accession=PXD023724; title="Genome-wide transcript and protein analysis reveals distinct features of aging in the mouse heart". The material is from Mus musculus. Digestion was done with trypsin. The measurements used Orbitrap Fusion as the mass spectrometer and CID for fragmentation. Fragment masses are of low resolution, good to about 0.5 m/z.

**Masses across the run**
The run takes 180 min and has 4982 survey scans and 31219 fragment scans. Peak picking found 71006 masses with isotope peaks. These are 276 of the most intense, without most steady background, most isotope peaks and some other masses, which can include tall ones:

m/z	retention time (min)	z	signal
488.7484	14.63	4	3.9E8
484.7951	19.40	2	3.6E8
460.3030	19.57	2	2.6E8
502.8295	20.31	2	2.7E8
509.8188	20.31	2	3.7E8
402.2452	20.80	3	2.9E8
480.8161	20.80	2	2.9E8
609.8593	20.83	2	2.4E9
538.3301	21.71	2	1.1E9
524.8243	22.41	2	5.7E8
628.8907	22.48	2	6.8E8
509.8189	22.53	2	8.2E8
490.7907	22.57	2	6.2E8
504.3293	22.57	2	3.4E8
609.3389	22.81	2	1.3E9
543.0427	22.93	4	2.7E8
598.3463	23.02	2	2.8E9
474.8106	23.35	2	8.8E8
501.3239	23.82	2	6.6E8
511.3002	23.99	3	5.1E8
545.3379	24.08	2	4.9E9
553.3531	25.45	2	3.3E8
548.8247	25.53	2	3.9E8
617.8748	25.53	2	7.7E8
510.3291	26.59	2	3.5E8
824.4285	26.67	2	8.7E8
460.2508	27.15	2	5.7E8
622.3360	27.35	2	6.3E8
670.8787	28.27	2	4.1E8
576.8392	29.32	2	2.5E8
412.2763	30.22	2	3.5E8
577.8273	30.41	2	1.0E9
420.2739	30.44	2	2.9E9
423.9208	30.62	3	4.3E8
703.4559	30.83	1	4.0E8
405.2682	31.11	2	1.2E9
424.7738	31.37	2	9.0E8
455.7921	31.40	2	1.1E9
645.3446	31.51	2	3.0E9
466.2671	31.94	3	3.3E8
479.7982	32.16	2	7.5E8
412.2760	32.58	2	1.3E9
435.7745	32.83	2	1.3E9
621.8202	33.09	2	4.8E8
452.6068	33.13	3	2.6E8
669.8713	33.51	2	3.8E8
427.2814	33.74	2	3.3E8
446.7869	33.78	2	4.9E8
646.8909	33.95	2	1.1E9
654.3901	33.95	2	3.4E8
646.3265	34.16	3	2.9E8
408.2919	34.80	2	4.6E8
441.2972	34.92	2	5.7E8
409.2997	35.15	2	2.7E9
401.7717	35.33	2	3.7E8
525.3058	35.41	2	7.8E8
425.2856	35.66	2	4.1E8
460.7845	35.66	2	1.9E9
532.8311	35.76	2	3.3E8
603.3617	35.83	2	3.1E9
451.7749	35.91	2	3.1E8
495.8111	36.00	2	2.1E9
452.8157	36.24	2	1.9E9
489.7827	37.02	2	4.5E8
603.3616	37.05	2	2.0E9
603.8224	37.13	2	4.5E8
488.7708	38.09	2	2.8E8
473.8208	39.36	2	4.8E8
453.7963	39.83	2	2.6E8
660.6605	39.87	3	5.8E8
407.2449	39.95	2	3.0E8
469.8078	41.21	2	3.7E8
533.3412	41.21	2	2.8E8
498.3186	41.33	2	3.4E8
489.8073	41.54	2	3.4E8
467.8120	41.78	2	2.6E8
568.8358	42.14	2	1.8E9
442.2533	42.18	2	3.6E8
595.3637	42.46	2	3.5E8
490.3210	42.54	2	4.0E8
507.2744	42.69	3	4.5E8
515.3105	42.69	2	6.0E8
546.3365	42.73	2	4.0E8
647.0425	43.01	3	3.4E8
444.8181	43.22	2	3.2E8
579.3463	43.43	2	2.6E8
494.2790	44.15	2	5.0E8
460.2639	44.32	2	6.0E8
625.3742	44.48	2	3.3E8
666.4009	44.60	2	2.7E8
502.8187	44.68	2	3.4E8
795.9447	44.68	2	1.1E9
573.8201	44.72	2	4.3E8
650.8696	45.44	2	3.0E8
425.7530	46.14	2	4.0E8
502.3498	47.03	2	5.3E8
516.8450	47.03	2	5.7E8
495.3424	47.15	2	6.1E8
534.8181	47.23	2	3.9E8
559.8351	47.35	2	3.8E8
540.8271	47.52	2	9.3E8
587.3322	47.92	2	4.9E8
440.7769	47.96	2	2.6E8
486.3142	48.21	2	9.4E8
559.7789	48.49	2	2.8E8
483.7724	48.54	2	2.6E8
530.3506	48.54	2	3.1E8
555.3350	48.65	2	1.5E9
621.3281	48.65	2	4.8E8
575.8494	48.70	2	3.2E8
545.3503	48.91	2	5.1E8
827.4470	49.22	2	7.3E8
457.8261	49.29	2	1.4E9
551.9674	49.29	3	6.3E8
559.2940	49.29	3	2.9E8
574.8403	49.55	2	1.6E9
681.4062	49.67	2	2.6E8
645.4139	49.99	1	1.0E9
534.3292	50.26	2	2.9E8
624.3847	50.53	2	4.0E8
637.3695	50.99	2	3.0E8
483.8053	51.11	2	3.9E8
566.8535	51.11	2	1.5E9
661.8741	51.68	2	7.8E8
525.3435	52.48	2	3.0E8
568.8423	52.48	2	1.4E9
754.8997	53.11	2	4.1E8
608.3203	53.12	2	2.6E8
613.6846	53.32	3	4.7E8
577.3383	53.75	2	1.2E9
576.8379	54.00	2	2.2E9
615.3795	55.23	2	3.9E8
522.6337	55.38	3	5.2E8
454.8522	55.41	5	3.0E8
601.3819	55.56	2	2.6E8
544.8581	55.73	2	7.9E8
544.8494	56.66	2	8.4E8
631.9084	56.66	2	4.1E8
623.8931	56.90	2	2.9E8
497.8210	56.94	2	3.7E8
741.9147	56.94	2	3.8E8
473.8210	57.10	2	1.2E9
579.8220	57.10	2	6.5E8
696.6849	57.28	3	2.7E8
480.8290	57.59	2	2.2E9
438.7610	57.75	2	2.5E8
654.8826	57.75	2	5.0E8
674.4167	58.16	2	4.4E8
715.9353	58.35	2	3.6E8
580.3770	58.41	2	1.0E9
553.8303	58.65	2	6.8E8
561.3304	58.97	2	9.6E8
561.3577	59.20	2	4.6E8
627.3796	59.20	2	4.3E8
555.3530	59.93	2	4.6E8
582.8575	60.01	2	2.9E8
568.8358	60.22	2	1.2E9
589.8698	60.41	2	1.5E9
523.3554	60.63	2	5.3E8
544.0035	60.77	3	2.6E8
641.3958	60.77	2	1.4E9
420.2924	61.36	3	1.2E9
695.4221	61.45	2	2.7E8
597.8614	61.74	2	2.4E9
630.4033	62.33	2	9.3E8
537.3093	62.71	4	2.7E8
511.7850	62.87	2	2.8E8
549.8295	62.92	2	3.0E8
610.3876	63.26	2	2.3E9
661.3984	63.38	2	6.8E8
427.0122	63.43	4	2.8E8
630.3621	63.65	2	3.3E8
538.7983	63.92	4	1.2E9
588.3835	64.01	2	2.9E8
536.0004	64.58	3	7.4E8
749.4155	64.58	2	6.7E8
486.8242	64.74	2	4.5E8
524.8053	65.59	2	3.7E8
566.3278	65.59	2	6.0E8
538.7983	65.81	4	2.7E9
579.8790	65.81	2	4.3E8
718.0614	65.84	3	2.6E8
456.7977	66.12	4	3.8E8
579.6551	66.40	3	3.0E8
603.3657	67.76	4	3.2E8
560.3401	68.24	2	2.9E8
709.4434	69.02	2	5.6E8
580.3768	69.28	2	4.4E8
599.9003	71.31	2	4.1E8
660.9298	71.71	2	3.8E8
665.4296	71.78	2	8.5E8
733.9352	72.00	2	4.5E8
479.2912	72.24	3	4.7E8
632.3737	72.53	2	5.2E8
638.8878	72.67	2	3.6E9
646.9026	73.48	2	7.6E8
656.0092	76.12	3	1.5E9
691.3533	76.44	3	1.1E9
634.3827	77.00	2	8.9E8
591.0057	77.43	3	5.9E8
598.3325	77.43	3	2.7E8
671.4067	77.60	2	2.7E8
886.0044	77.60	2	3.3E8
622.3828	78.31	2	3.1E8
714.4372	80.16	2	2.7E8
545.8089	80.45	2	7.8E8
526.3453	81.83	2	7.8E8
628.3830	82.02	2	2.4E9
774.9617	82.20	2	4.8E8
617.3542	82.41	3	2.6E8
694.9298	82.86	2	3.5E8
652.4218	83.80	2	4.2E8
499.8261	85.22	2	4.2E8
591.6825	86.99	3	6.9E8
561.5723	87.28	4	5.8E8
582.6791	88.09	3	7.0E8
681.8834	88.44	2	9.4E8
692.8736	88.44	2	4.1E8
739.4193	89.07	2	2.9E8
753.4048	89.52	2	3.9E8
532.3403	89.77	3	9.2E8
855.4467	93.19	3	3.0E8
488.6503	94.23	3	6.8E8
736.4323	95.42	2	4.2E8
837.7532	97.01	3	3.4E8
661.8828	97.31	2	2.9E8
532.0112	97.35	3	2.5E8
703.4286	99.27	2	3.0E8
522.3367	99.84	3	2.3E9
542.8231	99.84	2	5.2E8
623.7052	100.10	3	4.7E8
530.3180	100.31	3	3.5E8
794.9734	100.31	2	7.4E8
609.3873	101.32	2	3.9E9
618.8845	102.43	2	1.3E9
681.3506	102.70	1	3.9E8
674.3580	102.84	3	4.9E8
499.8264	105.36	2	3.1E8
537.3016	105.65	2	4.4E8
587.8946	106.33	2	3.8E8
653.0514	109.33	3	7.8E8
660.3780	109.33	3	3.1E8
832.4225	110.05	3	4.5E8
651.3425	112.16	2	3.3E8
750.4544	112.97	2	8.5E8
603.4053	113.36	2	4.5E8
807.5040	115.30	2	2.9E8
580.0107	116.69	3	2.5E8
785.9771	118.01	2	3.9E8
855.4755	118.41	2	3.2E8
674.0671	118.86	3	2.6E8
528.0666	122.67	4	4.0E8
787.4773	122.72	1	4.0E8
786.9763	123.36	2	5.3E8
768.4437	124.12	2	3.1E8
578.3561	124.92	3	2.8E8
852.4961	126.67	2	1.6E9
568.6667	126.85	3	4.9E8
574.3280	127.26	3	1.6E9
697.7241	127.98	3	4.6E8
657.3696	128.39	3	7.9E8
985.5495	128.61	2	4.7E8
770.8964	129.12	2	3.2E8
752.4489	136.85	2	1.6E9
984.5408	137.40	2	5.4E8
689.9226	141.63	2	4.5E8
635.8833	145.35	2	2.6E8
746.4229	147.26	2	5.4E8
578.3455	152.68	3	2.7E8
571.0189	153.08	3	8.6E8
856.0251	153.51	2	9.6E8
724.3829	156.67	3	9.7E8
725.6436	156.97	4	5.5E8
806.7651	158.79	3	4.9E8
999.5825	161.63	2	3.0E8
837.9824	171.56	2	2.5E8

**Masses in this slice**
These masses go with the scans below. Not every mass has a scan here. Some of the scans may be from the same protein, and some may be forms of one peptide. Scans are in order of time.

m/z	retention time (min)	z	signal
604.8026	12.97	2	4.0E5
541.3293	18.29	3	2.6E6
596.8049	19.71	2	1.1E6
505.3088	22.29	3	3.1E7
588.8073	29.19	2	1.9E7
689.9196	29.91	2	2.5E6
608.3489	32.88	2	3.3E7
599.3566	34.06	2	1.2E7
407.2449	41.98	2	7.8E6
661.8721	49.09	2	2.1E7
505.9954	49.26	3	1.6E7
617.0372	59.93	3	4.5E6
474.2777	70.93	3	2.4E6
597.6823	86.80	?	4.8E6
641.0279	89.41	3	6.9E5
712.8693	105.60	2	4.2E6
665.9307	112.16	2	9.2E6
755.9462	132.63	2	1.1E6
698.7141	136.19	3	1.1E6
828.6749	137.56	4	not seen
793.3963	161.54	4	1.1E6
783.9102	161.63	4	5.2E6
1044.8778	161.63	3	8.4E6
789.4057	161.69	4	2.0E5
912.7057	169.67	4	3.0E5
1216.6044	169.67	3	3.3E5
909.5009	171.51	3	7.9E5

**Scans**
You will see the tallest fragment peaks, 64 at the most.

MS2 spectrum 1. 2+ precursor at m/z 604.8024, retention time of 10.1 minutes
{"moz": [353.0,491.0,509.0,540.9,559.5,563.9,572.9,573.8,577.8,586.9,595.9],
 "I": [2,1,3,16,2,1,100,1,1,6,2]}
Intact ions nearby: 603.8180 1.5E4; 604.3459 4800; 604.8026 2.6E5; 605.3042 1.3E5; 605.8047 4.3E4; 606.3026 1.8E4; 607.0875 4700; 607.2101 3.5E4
Interpretation: (tmt)-M(ox)SPAM(ox)SPAR 0.60
Source protein: Titin (Ttn, A2ASS6), if the peptide is right
Fragment matches: {"p-H2O++": 595.9}

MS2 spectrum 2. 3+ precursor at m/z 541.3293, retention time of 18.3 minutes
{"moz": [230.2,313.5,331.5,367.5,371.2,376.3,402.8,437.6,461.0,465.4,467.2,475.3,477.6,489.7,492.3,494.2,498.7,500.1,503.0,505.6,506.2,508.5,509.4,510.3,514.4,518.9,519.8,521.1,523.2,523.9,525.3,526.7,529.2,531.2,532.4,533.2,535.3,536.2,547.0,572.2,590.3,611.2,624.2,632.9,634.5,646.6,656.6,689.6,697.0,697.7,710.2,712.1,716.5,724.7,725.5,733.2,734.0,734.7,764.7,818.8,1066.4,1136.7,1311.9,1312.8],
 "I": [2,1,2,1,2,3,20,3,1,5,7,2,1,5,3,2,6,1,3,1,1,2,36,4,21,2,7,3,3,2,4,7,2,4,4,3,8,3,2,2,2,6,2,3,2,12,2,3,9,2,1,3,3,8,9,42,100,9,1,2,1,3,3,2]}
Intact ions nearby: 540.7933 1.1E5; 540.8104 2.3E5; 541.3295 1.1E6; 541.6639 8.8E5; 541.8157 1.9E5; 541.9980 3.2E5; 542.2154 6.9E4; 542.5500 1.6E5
Interpretation: (tmt)-TAESAEAK(tmt)K(tmt) 0.95
Source protein: a variant or close relative of Titin (Ttn, A2ASS6)
Fragment matches: {"y1": 376.3, "y2": 734.0, "y3++": 402.8, "y5++": 503.0, "y7++": 611.2, "y8++": 646.6, "b3": 531.2, "b5": 689.6, "y2-NH3": 716.5, "b3-NH3": 514.4, "p-H2O+++": 535.3}

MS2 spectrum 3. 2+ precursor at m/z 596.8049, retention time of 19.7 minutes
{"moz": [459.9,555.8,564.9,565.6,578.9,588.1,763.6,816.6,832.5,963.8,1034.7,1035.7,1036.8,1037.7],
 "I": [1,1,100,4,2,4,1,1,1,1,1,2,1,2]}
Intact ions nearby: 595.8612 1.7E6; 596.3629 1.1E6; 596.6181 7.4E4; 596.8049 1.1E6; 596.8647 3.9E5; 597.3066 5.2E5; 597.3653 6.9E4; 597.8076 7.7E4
Interpretation: (tmt)-M(ox)SPAMSPAR 0.80; else (tmt)-MSPAM(ox)SPAR 0.10
These differ only in where the modification sits.
Source protein: Titin (Ttn, A2ASS6)
Fragment matches (top candidate): {"p-H2O++": 588.1}

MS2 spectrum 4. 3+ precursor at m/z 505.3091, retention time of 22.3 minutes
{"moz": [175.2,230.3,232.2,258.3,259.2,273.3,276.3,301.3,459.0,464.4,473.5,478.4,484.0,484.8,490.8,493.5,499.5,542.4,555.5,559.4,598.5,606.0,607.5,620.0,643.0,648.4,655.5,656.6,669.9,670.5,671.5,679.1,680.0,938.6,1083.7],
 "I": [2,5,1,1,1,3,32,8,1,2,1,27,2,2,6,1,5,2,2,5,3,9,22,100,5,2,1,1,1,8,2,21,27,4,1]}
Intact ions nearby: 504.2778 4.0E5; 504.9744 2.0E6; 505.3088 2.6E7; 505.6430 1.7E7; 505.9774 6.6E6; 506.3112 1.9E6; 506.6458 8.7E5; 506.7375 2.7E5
Interpretation: (tmt)-APTVK(tmt)PGETR 0.99
Source protein: Titin (Ttn, A2ASS6)
Fragment matches: {"y1": 175.2, "y2": 276.3, "y5": 559.4, "y9++": 607.5, "b1": 301.3, "b4": 598.5, "b5++": 478.4, "b7++": 555.5, "b8++": 620.0, "b9++": 670.5, "y5-NH3": 542.4, "b5-NH3": 938.6, "a1": 273.3}

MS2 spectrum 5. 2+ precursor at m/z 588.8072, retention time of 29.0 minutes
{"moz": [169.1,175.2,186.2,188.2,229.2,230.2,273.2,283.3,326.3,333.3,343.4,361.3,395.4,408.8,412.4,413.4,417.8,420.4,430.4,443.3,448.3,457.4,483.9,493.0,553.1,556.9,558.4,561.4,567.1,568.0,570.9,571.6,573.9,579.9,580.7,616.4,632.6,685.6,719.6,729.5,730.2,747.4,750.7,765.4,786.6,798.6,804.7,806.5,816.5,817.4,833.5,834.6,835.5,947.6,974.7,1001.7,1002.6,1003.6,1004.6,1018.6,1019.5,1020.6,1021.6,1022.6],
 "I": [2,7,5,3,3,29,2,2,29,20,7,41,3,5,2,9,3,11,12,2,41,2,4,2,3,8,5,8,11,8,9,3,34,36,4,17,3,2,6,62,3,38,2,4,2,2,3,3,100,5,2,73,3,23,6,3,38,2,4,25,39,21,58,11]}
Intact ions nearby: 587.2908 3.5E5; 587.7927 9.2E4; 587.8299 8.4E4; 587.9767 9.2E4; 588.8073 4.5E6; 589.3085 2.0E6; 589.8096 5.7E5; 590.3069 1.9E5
Interpretation: (tmt)-MSPAMSPAR 0.99
Source protein: Titin (Ttn, A2ASS6)
Fragment matches: {"y1": 175.2, "y3": 343.4, "y4": 430.4, "y5": 561.4, "y7": 729.5, "y8": 816.5, "y8++": 408.8, "b1": 361.3, "b2": 448.3, "b4": 616.4, "b5": 747.4, "b6": 834.6, "b8": 1002.6, "y2-NH3": 229.2, "y3-NH3": 326.3, "y4-H2O": 412.4, "y4-NH3": 413.4, "y8-H2O": 798.6, "a1": 333.3, "a2": 420.4, "a6": 806.5, "p-H2O++": 579.9, "y8 isotope": 817.4, "b6 isotope": 835.5, "b8 isotope": 1003.6}

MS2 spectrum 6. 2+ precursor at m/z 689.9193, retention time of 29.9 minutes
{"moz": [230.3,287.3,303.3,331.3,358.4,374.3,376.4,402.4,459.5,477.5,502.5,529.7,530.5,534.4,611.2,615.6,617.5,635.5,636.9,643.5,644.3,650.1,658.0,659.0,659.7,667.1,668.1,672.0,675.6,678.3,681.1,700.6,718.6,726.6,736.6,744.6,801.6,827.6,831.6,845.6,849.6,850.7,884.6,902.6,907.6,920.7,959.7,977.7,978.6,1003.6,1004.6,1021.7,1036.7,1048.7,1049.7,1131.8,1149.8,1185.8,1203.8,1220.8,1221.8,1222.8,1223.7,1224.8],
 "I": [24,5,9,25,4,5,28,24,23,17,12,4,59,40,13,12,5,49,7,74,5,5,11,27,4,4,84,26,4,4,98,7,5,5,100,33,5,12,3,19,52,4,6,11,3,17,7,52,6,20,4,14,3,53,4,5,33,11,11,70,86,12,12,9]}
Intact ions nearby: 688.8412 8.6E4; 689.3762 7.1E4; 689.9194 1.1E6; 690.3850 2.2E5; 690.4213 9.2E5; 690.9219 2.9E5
Interpretation: (tmt)-TAGAITTGTK(tmt) 0.99
Source protein: Titin (Ttn, A2ASS6)
Fragment matches: {"y1": 376.4, "y2": 477.5, "y3": 534.4, "y4": 635.5, "y5": 736.6, "y6": 849.6, "y7": 920.7, "y8": 977.7, "y9": 1048.7, "b1": 331.3, "b2": 402.4, "b4": 530.5, "b5": 643.5, "b6": 744.6, "b7": 845.6, "b8": 902.6, "b9": 1003.6, "y1-H2O": 358.4, "y4-H2O": 617.5, "y5-H2O": 718.6, "y6-H2O": 831.6, "y8-H2O": 959.7, "b6-H2O": 726.6, "b7-H2O": 827.6, "b8-H2O": 884.6, "a1": 303.3, "a2": 374.3, "a4": 502.5, "b3 or y2-H2O": 459.5, "p-H2O++": 681.1, "b5 isotope": 644.3, "y6 isotope": 850.7, "y8 isotope": 978.6, "b9 isotope": 1004.6, "y9 isotope": 1049.7}

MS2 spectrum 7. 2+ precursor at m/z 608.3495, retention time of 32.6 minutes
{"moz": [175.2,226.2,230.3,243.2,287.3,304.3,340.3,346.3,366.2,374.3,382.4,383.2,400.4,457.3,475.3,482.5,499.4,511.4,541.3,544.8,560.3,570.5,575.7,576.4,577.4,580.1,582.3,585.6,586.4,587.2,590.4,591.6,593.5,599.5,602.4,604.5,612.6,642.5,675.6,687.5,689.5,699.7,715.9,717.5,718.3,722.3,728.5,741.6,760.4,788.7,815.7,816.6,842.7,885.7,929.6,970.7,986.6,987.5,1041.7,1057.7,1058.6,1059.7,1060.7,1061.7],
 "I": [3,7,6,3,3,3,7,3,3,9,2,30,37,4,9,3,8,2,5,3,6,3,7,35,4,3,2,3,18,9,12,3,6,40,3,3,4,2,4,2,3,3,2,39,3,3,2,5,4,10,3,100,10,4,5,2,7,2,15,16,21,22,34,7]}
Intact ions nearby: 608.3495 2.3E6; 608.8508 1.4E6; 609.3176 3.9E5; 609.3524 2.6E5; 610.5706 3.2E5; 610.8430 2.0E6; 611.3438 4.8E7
Interpretation: (tmt)-GSTELVPGAR 0.99
Source protein: Titin (Ttn, A2ASS6)
Fragment matches: {"y1": 175.2, "y4": 400.4, "y5": 499.4, "y6": 612.6, "y7": 741.6, "y8": 842.7, "y9": 929.6, "b1": 287.3, "b2": 374.3, "b3": 475.3, "b4": 604.5, "b5": 717.5, "b6": 816.6, "b8": 970.7, "b9": 1041.7, "y4-NH3": 383.2, "b3-H2O": 457.3, "b4-H2O": 586.4, "a2": 346.3, "a4": 576.4, "a6": 788.7, "a7": 885.7, "p-H2O++": 599.5, "b4-H2O isotope": 587.2}

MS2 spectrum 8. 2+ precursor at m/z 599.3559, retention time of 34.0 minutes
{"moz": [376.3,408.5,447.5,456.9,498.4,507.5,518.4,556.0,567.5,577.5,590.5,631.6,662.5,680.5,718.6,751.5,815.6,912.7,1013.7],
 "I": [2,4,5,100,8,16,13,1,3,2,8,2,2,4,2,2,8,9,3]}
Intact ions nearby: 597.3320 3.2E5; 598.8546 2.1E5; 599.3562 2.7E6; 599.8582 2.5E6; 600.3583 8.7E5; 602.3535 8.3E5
Interpretation: SPTPPSIAAK(tmt) 0.99
Source protein: Titin (Ttn, A2ASS6)
Fragment matches: {"y1": 376.3, "y2": 447.5, "y3": 518.4, "y4": 631.6, "y5": 718.6, "y6": 815.6, "y6++": 408.5, "y7": 912.7, "y7++": 456.9, "y8": 1013.7, "y8++": 507.5, "b6": 567.5, "b7": 680.5, "b8": 751.5, "y8-H2O++": 498.4, "b7-H2O": 662.5, "p-H2O++": 590.5}

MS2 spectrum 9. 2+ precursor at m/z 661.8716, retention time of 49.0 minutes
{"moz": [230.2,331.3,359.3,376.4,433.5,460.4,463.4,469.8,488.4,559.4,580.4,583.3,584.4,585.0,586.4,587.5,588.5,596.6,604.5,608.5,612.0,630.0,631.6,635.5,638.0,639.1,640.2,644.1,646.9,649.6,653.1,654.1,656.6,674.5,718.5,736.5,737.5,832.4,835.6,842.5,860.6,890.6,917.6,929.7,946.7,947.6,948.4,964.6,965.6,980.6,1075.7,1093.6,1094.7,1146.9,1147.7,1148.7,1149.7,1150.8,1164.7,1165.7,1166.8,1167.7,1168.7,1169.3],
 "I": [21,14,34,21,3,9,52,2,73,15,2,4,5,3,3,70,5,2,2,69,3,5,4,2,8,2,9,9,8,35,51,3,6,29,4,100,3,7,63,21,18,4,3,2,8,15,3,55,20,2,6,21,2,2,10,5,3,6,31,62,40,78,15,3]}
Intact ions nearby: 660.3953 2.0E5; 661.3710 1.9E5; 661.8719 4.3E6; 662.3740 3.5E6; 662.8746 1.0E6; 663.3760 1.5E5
Interpretation: (tmt)-EEVSWSK(tmt) 0.99
Source protein: Titin (Ttn, A2ASS6) (or a close relative)
Fragment matches: {"y1": 376.4, "y2": 463.4, "y3": 649.6, "y4": 736.5, "y5": 835.6, "y6": 964.6, "b1": 359.3, "b2": 488.4, "b3": 587.5, "b4": 674.5, "b5": 860.6, "b6": 947.6, "y3-H2O": 631.6, "y4-H2O": 718.5, "y6-H2O": 946.7, "b4-H2O": 656.6, "b5-H2O": 842.5, "b6-H2O": 929.7, "a1": 331.3, "a2": 460.4, "a3": 559.4, "p-H2O++": 653.1, "b3 isotope": 588.5, "y4 isotope": 737.5, "b6 isotope": 948.4, "y6 isotope": 965.6}

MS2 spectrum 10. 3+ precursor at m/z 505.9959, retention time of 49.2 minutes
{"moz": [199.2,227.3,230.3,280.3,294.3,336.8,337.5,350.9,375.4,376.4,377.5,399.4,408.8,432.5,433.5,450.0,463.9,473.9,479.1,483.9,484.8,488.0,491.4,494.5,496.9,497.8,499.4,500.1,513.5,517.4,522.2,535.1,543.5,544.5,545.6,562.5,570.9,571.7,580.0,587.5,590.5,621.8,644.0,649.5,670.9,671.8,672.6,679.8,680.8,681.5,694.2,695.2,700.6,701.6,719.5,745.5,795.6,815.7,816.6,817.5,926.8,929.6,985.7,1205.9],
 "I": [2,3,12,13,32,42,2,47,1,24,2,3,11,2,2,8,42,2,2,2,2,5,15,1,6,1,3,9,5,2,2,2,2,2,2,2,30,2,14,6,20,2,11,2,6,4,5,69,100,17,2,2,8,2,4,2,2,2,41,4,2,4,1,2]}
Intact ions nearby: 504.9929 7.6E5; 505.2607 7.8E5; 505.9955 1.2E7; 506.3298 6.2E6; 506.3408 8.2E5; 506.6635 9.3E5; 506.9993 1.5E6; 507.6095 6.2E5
Interpretation: (tmt)-K(tmt)IPEVDK(tmt) 0.99
Source protein: Titin (Ttn, A2ASS6)
Fragment matches: {"y1": 376.4, "y2": 491.4, "y3": 590.5, "y4": 719.5, "y5": 816.6, "y5++": 408.8, "y6": 929.6, "b1": 587.5, "b1++": 294.3, "b2": 700.6, "b2++": 350.9, "b3++": 399.4, "b4++": 463.9, "b5++": 513.5, "b6++": 570.9, "a2": 672.6, "p-H2O+++": 500.1, "y1 isotope": 377.5, "b2 isotope": 701.6, "y5 isotope": 817.5}

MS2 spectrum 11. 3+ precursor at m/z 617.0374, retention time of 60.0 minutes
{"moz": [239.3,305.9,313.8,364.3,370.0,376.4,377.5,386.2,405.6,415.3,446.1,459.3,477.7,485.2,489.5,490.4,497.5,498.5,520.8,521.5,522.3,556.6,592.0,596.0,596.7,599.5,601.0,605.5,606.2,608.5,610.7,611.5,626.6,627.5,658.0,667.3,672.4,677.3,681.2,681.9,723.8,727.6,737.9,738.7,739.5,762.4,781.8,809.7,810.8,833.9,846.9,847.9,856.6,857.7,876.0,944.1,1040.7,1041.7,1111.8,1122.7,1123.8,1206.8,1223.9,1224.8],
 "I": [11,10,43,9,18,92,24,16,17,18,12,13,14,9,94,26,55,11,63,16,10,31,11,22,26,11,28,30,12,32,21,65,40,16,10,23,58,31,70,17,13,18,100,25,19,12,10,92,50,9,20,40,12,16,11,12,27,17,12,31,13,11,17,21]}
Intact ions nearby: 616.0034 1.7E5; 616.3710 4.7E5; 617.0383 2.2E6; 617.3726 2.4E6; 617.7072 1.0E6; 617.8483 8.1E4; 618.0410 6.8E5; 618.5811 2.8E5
Interpretation: (tmt)-PAVIQAPSETHIK(tmt) 0.99
Source protein: Titin (Ttn, A2ASS6)
Fragment matches: {"y1": 376.4, "y2": 489.5, "y3": 626.6, "y3++": 313.8, "y4": 727.6, "y5": 856.6, "y7": 1040.7, "y7++": 520.8, "y8": 1111.8, "y8++": 556.6, "y10++": 677.3, "b4": 610.7, "b6": 809.7, "b6++": 405.6, "b9": 1122.7, "b10": 1223.9, "b11++": 681.2, "y3-H2O": 608.5, "b3 or b8++": 497.5, "p-H2O+++": 611.5, "y1 isotope": 377.5, "y2 isotope": 490.4, "y3 isotope": 627.5, "b6 isotope": 810.8, "y7 isotope": 1041.7, "b9 isotope": 1123.8}

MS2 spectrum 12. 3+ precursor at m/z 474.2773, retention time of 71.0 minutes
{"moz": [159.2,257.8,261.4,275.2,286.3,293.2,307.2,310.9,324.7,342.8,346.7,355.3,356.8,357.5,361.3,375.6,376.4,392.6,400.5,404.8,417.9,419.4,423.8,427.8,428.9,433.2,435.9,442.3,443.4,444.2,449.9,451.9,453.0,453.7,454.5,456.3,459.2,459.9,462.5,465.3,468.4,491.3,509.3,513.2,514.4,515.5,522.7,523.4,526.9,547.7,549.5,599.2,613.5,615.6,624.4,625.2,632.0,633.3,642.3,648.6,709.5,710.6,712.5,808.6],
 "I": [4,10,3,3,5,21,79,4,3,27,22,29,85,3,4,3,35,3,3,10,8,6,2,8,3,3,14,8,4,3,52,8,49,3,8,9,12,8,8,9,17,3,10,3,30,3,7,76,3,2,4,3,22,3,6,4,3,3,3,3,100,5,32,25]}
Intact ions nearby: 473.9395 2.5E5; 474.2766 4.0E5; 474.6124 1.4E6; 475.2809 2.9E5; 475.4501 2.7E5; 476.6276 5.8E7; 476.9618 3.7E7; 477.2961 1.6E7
Interpretation: (tmt)-M(ox)HVVWFK(tmt) 0.99
Source protein: Titin (Ttn, A2ASS6)
Fragment matches: {"y1": 376.4, "y2": 523.4, "y3": 709.5, "y3++": 355.3, "y4": 808.6, "y4++": 404.8, "y5++": 454.5, "b2": 514.4, "b2++": 257.8, "b3": 613.5, "b3++": 307.2, "b4": 712.5, "b4++": 356.8, "b5++": 449.9, "p-H2O+++": 468.4, "immonium W": 159.2, "b2 isotope": 515.5, "y3 isotope": 710.6}

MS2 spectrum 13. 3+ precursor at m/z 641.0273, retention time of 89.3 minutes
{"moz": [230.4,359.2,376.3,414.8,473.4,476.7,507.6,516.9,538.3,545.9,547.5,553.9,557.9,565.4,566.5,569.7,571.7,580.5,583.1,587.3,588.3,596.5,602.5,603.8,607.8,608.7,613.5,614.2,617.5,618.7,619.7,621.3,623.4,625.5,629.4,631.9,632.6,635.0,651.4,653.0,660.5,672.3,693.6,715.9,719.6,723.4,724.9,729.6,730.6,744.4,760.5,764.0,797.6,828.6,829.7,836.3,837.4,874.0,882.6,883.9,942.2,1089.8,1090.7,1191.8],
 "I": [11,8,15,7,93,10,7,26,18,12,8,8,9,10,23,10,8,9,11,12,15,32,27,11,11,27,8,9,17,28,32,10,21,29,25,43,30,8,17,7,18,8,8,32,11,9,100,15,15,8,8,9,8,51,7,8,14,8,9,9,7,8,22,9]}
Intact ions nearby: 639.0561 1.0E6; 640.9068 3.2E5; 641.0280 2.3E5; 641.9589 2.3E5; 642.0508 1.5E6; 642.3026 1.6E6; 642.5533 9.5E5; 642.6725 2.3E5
Interpretation: (tmt)-VEVTAVN(deam)FTQEPK(tmt) 0.90
Source protein: Titin (Ttn, A2ASS6)
Fragment matches: {"y1": 376.3, "y2": 473.4, "y3": 602.5, "y4": 730.6, "y7++": 547.5, "y9++": 632.6, "b5": 729.6, "b6": 828.6, "b6++": 414.8, "b8": 1090.7, "b8++": 545.9, "b9": 1191.8, "b9++": 596.5, "b10++": 660.5, "b11++": 724.9, "b11-H2O++": 715.9, "b6 isotope": 829.7}

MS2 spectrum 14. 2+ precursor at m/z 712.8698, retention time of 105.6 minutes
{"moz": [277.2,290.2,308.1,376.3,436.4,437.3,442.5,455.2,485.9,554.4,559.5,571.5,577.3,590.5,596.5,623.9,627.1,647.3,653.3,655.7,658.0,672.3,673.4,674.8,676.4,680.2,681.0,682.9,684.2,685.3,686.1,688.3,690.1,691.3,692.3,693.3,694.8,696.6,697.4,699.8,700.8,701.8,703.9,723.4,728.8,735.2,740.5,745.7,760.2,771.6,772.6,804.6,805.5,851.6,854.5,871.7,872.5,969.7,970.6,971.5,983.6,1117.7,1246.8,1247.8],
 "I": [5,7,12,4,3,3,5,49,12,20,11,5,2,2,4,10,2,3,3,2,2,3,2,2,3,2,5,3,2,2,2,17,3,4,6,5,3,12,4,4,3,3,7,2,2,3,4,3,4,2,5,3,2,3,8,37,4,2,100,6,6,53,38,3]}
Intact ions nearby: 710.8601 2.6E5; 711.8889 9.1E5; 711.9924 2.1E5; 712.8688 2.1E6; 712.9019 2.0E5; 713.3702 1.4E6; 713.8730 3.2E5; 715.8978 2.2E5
Interpretation: (tmt)-LVEGGSVVFEC(cam) 0.99
Source protein: Titin (Ttn, A2ASS6)
Fragment matches: {"y2": 308.1, "y3": 455.2, "y4": 554.4, "y6": 740.5, "y8": 854.5, "y9": 983.6, "b2": 442.5, "b3": 571.5, "b6": 772.6, "b7": 871.7, "b8": 970.6, "b9": 1117.7, "b10": 1246.8, "y2-H2O": 290.2, "b7 isotope": 872.5, "b8 isotope": 971.5, "b10 isotope": 1247.8}

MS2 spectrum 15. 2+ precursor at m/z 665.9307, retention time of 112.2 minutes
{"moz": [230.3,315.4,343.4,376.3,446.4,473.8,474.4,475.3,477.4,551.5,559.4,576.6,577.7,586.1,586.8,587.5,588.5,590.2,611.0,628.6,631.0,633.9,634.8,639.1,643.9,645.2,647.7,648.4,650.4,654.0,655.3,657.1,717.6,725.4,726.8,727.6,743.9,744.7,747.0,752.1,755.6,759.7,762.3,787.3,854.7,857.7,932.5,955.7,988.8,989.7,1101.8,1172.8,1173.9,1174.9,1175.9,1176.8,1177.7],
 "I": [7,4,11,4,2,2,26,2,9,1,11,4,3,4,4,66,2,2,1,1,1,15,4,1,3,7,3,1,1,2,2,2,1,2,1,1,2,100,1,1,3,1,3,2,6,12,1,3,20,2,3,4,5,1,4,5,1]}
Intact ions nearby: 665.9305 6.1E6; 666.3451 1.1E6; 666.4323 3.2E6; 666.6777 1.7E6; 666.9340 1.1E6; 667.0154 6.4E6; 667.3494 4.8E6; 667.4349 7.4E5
Interpretation: (tmt)-LMIPAVTK(tmt) 0.99
Source protein: Titin (Ttn, A2ASS6)
Fragment matches: {"y1": 376.3, "y2": 477.4, "y3": 576.6, "y5": 744.7, "y6": 857.7, "y7": 988.8, "b1": 343.4, "b2": 474.4, "b3": 587.5, "b5": 755.6, "b6": 854.7, "b7": 955.7, "a1": 315.4, "a3 or y3-NH3": 559.4, "p-H2O++": 657.1, "b2 isotope": 475.3, "b3 isotope": 588.5, "y7 isotope": 989.7}

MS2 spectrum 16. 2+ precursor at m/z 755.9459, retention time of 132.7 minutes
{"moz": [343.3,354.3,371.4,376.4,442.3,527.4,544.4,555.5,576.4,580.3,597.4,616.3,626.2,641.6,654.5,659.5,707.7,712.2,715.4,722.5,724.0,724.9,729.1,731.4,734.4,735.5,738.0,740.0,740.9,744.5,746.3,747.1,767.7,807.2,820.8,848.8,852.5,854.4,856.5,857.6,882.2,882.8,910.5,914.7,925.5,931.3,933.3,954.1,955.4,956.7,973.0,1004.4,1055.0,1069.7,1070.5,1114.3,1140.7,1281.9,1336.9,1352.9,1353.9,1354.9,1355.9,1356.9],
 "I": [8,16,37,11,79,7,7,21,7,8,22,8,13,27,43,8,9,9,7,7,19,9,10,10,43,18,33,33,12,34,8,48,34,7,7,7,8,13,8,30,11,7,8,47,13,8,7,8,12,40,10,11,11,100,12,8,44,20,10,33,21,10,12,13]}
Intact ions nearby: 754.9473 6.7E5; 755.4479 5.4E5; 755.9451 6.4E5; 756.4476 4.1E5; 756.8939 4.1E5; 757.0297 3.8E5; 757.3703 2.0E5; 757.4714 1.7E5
Interpretation: (tmt)-PDIVLFPEPVR 0.99
Source protein: Titin (Ttn, A2ASS6)
Fragment matches: {"y3": 371.4, "y5": 597.4, "y6": 744.5, "y7": 857.6, "y8": 956.7, "y9": 1069.7, "b2": 442.3, "b3": 555.5, "b4": 654.5, "b5": 767.7, "b6": 914.7, "b8": 1140.7, "b10": 1336.9, "y3-NH3": 354.3, "a3": 527.4, "p-H2O++": 747.1, "y9 isotope": 1070.5}

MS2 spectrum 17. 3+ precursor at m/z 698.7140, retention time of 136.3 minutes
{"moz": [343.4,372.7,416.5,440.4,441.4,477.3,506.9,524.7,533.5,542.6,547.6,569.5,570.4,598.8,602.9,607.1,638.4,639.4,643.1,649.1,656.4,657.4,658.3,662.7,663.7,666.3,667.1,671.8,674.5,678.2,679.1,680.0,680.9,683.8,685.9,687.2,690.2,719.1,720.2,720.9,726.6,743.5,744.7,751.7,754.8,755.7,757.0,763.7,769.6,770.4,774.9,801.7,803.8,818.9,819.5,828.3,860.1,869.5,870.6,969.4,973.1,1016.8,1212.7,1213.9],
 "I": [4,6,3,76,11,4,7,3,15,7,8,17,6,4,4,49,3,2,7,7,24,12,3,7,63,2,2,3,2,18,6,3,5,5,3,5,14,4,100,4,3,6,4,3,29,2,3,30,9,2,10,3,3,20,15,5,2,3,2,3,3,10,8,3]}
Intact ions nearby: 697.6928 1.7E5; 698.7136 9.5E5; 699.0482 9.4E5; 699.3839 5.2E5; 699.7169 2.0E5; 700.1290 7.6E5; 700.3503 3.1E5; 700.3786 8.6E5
Interpretation: (tmt)-LPN(deam)ANETLELLSEPPAR 0.55; else (tmt)-LPNAN(deam)ETLELLSEPPAR 0.30
These differ only in where the modification sits.
Source protein: Titin (Ttn, A2ASS6)
Fragment matches (top candidate): {"y5": 569.5, "y6": 656.4, "y7": 769.6, "y12++": 678.2, "b6": 869.5, "b9": 1212.7, "b9++": 607.1, "b10++": 663.7, "b11++": 720.2, "b12++": 763.7, "y6-H2O": 638.4, "b8-H2O++": 533.5, "b12-H2O++": 754.8, "y4 or b2": 440.4, "y5 isotope": 570.4, "y6 isotope": 657.4, "b9 isotope": 1213.9}

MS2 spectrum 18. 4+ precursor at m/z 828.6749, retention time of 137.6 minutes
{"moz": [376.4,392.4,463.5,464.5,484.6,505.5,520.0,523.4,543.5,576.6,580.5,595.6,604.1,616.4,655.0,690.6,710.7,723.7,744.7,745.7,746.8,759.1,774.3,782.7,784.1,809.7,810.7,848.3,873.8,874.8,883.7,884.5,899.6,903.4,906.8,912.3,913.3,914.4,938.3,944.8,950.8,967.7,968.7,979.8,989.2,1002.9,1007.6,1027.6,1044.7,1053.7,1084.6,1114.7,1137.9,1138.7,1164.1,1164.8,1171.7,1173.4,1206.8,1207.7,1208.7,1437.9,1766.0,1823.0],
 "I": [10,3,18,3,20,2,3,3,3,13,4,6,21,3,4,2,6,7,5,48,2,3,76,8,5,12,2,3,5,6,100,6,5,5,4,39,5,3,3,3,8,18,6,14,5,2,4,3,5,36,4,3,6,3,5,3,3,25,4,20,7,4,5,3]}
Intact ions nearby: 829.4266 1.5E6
Interpretation: (tmt)-DVVM(ox)TDTSITEEQAGPGEPAAPFFISK(tmt) 0.99
Source protein: Titin (Ttn, A2ASS6)
Fragment matches: {"y1": 376.4, "y2": 463.5, "y3": 576.6, "y4": 723.7, "y6": 967.7, "y6++": 484.6, "y7++": 520.0, "y9": 1206.8, "y9++": 604.1, "y12++": 745.7, "y13++": 774.3, "y14++": 809.7, "y15++": 873.8, "y16++": 938.3, "y17++": 1002.9, "b3": 543.5, "b4": 690.6, "b7": 1007.6, "b9": 1207.7, "b11": 1437.9, "b13++": 848.3, "b14": 1766.0, "b14++": 883.7, "b15": 1823.0, "b15++": 912.3, "b17++": 989.2, "b20++": 1137.9, "b21++": 1173.4, "y6-NH3": 950.8, "y2 isotope": 464.5, "y6 isotope": 968.7, "b9 isotope": 1208.7}

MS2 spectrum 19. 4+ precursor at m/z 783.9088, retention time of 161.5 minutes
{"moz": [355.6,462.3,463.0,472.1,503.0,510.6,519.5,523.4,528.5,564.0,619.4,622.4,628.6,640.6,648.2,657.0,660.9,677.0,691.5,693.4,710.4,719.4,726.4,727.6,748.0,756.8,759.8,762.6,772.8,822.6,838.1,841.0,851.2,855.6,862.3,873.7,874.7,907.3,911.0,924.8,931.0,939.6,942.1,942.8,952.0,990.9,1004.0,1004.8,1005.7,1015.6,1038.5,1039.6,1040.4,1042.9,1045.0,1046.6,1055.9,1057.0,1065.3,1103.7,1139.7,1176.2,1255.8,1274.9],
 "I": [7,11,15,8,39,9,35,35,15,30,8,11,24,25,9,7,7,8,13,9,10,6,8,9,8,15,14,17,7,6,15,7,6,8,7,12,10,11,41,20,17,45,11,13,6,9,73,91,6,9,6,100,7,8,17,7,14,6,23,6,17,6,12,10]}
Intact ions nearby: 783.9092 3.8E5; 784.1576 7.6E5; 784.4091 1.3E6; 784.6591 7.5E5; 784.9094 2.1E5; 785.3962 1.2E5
Interpretation: (tmt)-ALLLSQSLAEGC(cam)VESLEVPDVAVSNM(ox)R 0.99
Source protein: Titin (Ttn, A2ASS6)
Fragment matches: {"y4": 523.4, "y5": 622.4, "y6": 693.4, "y9": 1004.8, "y9++": 503.0, "y10": 1103.7, "y16++": 911.0, "y17++": 939.6, "y18++": 1004.0, "y19++": 1039.6, "y21++": 1139.7, "b4": 640.6, "b5": 727.6, "b6": 855.6, "b7": 942.8, "b8": 1055.9, "b10": 1255.8, "b14++": 851.2, "b17++": 1015.6, "b18++": 1065.3, "y14-H2O++": 772.8, "b7-H2O": 924.8, "y9 isotope": 1005.7, "b8 isotope": 1057.0}

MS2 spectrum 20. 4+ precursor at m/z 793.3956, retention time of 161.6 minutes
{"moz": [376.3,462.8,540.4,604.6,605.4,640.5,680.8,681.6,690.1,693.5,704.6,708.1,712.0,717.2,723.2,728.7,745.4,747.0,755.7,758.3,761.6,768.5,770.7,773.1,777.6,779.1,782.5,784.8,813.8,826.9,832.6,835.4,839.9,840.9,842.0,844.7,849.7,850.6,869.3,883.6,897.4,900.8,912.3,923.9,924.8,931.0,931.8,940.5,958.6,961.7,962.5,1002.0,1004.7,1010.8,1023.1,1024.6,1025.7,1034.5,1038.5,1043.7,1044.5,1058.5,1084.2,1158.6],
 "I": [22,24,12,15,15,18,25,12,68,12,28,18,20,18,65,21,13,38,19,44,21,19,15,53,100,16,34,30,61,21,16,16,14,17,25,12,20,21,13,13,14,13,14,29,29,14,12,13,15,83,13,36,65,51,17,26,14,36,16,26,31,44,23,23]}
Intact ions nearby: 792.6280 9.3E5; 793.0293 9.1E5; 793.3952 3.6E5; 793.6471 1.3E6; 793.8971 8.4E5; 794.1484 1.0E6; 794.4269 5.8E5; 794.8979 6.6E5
Interpretation: (tmt)-ALLLSQSLAEGC(cam)VESLEVPDVAVSNM(ox)R with a calcium ion in place of two protons (+37.947 Da) (unlocalised) 0.40
Source protein: Titin (Ttn, A2ASS6), if the peptide is right
Fragment matches: {"y6": 693.5, "y9": 1004.7, "y17++": 958.6, "y18++": 1023.1, "y19++": 1058.5, "y21++": 1158.6, "b4": 640.5, "b17++": 1034.5, "b18++": 1084.2, "b13-H2O++": 777.6}

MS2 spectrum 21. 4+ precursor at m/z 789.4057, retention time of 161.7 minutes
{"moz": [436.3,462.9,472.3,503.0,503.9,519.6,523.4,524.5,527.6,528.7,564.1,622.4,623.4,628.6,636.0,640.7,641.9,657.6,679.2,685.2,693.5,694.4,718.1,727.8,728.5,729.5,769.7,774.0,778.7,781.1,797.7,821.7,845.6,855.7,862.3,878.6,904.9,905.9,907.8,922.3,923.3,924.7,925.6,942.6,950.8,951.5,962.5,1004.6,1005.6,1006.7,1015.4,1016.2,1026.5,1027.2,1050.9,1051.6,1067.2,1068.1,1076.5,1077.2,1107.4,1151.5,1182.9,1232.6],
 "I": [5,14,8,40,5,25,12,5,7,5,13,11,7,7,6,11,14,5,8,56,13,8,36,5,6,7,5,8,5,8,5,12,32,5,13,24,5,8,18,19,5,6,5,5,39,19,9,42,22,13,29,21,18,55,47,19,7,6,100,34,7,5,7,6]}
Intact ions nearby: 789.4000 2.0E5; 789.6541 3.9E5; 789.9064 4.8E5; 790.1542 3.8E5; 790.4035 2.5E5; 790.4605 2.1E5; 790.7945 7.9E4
Against scan 19, the neutral mass is about 21.99 Da heavier. Recurring here: scan 19's b4, b6, b7, y4, y5, y6, y9 and y9++. Shifted by that mass, divided by the ion's charge: that scan's b14++ to 862.3, b17++ to 1026.5, b18++ to 1076.5, y16++ to 922.3, y17++ to 950.8.
Interpretation: (tmt)-ALLLSQSLAEGC(cam)VESLEVPDVAVSNM(ox)R with a sodium ion in place of a proton (+21.982 Da) (unlocalised) 0.90
Source protein: Titin (Ttn, A2ASS6)
Fragment matches: {"y3": 436.3, "y4": 523.4, "y5": 622.4, "y6": 693.5, "y9": 1004.6, "y9++": 503.0, "y11": 1232.6, "y16++": 922.3, "y17++": 950.8, "y18++": 1015.4, "y19++": 1050.9, "y20++": 1107.4, "b3": 527.6, "b4": 640.7, "b6": 855.7, "b7": 942.6, "b9++": 564.1, "b14++": 862.3, "b17++": 1026.5, "b18++": 1076.5, "b7-H2O": 924.7, "b18-H2O++": 1067.2, "y4 isotope": 524.5, "y6 isotope": 694.4, "y9 isotope": 1005.6}

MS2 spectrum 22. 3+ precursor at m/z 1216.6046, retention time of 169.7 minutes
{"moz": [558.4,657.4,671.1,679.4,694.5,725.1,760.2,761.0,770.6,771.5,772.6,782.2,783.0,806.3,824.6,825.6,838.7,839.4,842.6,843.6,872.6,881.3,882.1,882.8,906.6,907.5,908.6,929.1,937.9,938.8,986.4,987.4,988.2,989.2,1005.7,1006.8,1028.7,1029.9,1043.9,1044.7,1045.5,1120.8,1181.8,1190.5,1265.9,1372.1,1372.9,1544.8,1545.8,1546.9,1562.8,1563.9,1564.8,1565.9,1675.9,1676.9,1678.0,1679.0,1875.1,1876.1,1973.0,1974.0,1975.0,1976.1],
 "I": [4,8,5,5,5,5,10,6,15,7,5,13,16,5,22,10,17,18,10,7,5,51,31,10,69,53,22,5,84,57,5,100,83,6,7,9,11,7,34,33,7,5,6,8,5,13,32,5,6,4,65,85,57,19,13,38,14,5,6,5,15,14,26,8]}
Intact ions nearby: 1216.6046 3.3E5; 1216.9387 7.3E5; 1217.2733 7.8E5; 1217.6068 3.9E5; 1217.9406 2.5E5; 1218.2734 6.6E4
Interpretation: (tmt)-AQNLWGESTC(cam)AAELLVLPEDTDVPDASC(cam)K(tmt) 0.90
Source protein: Titin (Ttn, A2ASS6)
Fragment matches: {"y4": 694.5, "y6": 906.6, "y7": 1005.7, "y8": 1120.8, "y12": 1562.8, "y12++": 782.2, "y13": 1675.9, "y13++": 838.7, "b5": 842.6, "b7": 1028.7, "b12++": 760.2, "b14++": 881.3, "b15++": 937.9, "b16": 1973.0, "b16++": 987.4, "b17++": 1043.9, "b23++": 1372.1, "y12-NH3": 1545.8, "b5-H2O or b13++": 824.6, "y12-NH3 isotope": 1546.9, "b16 isotope": 1974.0}

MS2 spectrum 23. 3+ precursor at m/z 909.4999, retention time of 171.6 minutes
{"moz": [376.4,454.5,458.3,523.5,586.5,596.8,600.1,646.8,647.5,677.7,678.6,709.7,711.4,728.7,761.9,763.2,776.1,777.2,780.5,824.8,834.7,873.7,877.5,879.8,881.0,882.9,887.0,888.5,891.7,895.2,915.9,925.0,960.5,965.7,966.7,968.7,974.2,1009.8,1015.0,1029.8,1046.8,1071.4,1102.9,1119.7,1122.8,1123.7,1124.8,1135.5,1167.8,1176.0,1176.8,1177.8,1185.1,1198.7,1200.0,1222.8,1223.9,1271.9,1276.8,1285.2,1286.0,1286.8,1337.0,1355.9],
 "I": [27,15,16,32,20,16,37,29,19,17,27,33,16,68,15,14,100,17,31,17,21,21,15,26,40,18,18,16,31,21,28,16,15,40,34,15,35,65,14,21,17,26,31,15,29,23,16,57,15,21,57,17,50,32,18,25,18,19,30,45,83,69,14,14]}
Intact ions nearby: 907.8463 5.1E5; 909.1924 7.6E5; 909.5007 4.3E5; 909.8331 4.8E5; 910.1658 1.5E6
Interpretation: (tmt)-EVQLQTTIEGAEPISVAWFK(tmt) + a sodium ion in place of a proton (+21.982 Da) (site open) 0.90
Source protein: Titin (Ttn, A2ASS6)
Fragment matches: {"y1": 376.4, "y2": 523.5, "y3": 709.7, "y4": 780.5, "y6": 966.7, "y8": 1176.8, "y11++": 728.7, "y17++": 1071.4, "y18++": 1135.5, "y19++": 1185.1, "b2": 458.3, "b3": 586.5, "b9": 1271.9, "b12++": 776.1, "b13++": 824.8, "b14++": 881.0, "b16++": 974.2, "b17++": 1009.8, "b18++": 1102.9, "y8 isotope": 1177.8}

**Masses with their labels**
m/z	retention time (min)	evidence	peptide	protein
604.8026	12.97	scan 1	(tmt)-M(ox)SPAM(ox)SPAR (uncertain)	Ttn, if the peptide is right
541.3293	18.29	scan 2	(tmt)-TAESAEAK(tmt)K(tmt)	a variant or close relative of Ttn
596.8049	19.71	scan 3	(tmt)-M(ox)SPAMSPAR (site uncertain)	Ttn
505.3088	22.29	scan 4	(tmt)-APTVK(tmt)PGETR	Ttn
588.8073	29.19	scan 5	(tmt)-MSPAMSPAR	Ttn
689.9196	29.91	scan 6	(tmt)-TAGAITTGTK(tmt)	Ttn
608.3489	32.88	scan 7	(tmt)-GSTELVPGAR	Ttn
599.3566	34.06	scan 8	SPTPPSIAAK(tmt)	Ttn
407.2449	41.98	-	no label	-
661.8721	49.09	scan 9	(tmt)-EEVSWSK(tmt)	Ttn (or a close relative)
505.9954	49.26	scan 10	(tmt)-K(tmt)IPEVDK(tmt)	Ttn
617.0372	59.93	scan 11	(tmt)-PAVIQAPSETHIK(tmt)	Ttn
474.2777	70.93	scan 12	(tmt)-M(ox)HVVWFK(tmt)	Ttn
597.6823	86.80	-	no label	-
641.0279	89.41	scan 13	(tmt)-VEVTAVN(deam)FTQEPK(tmt)	Ttn
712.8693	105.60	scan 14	(tmt)-LVEGGSVVFEC(cam)	Ttn
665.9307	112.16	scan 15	(tmt)-LMIPAVTK(tmt)	Ttn
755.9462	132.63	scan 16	(tmt)-PDIVLFPEPVR	Ttn
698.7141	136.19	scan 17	(tmt)-LPN(deam)ANETLELLSEPPAR (site uncertain)	Ttn
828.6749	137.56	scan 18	(tmt)-DVVM(ox)TDTSITEEQAGPGEPAAPFFISK(tmt)	Ttn
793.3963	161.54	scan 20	(tmt)-ALLLSQSLAEGC(cam)VESLEVPDVAVSNM(ox)R with a calcium ion in place of two protons (+37.947 Da) (unlocalised) (only a guess)	Ttn, if the peptide is right
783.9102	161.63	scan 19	(tmt)-ALLLSQSLAEGC(cam)VESLEVPDVAVSNM(ox)R	Ttn
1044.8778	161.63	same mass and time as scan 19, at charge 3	(tmt)-ALLLSQSLAEGC(cam)VESLEVPDVAVSNM(ox)R	Ttn
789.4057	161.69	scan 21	(tmt)-ALLLSQSLAEGC(cam)VESLEVPDVAVSNM(ox)R with a sodium ion in place of a proton (+21.982 Da) (unlocalised)	Ttn
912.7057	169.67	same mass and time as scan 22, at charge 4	(tmt)-AQNLWGESTC(cam)AAELLVLPEDTDVPDASC(cam)K(tmt)	Ttn
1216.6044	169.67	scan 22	(tmt)-AQNLWGESTC(cam)AAELLVLPEDTDVPDASC(cam)K(tmt)	Ttn
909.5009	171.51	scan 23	(tmt)-EVQLQTTIEGAEPISVAWFK(tmt) and a sodium ion in place of a proton (+21.982 Da), position not fixed by the fragments	Ttn

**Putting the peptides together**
- Scans 2, 3, 4, 5, 6, 7, 8, 9, 10, 11, 12, 13, 14, 15, 16, 17, 18, 19, 21, 22 and 23: 19 peptides of Titin (Ttn, A2ASS6) or of its close relatives. Scans 1 and 20 may belong here too.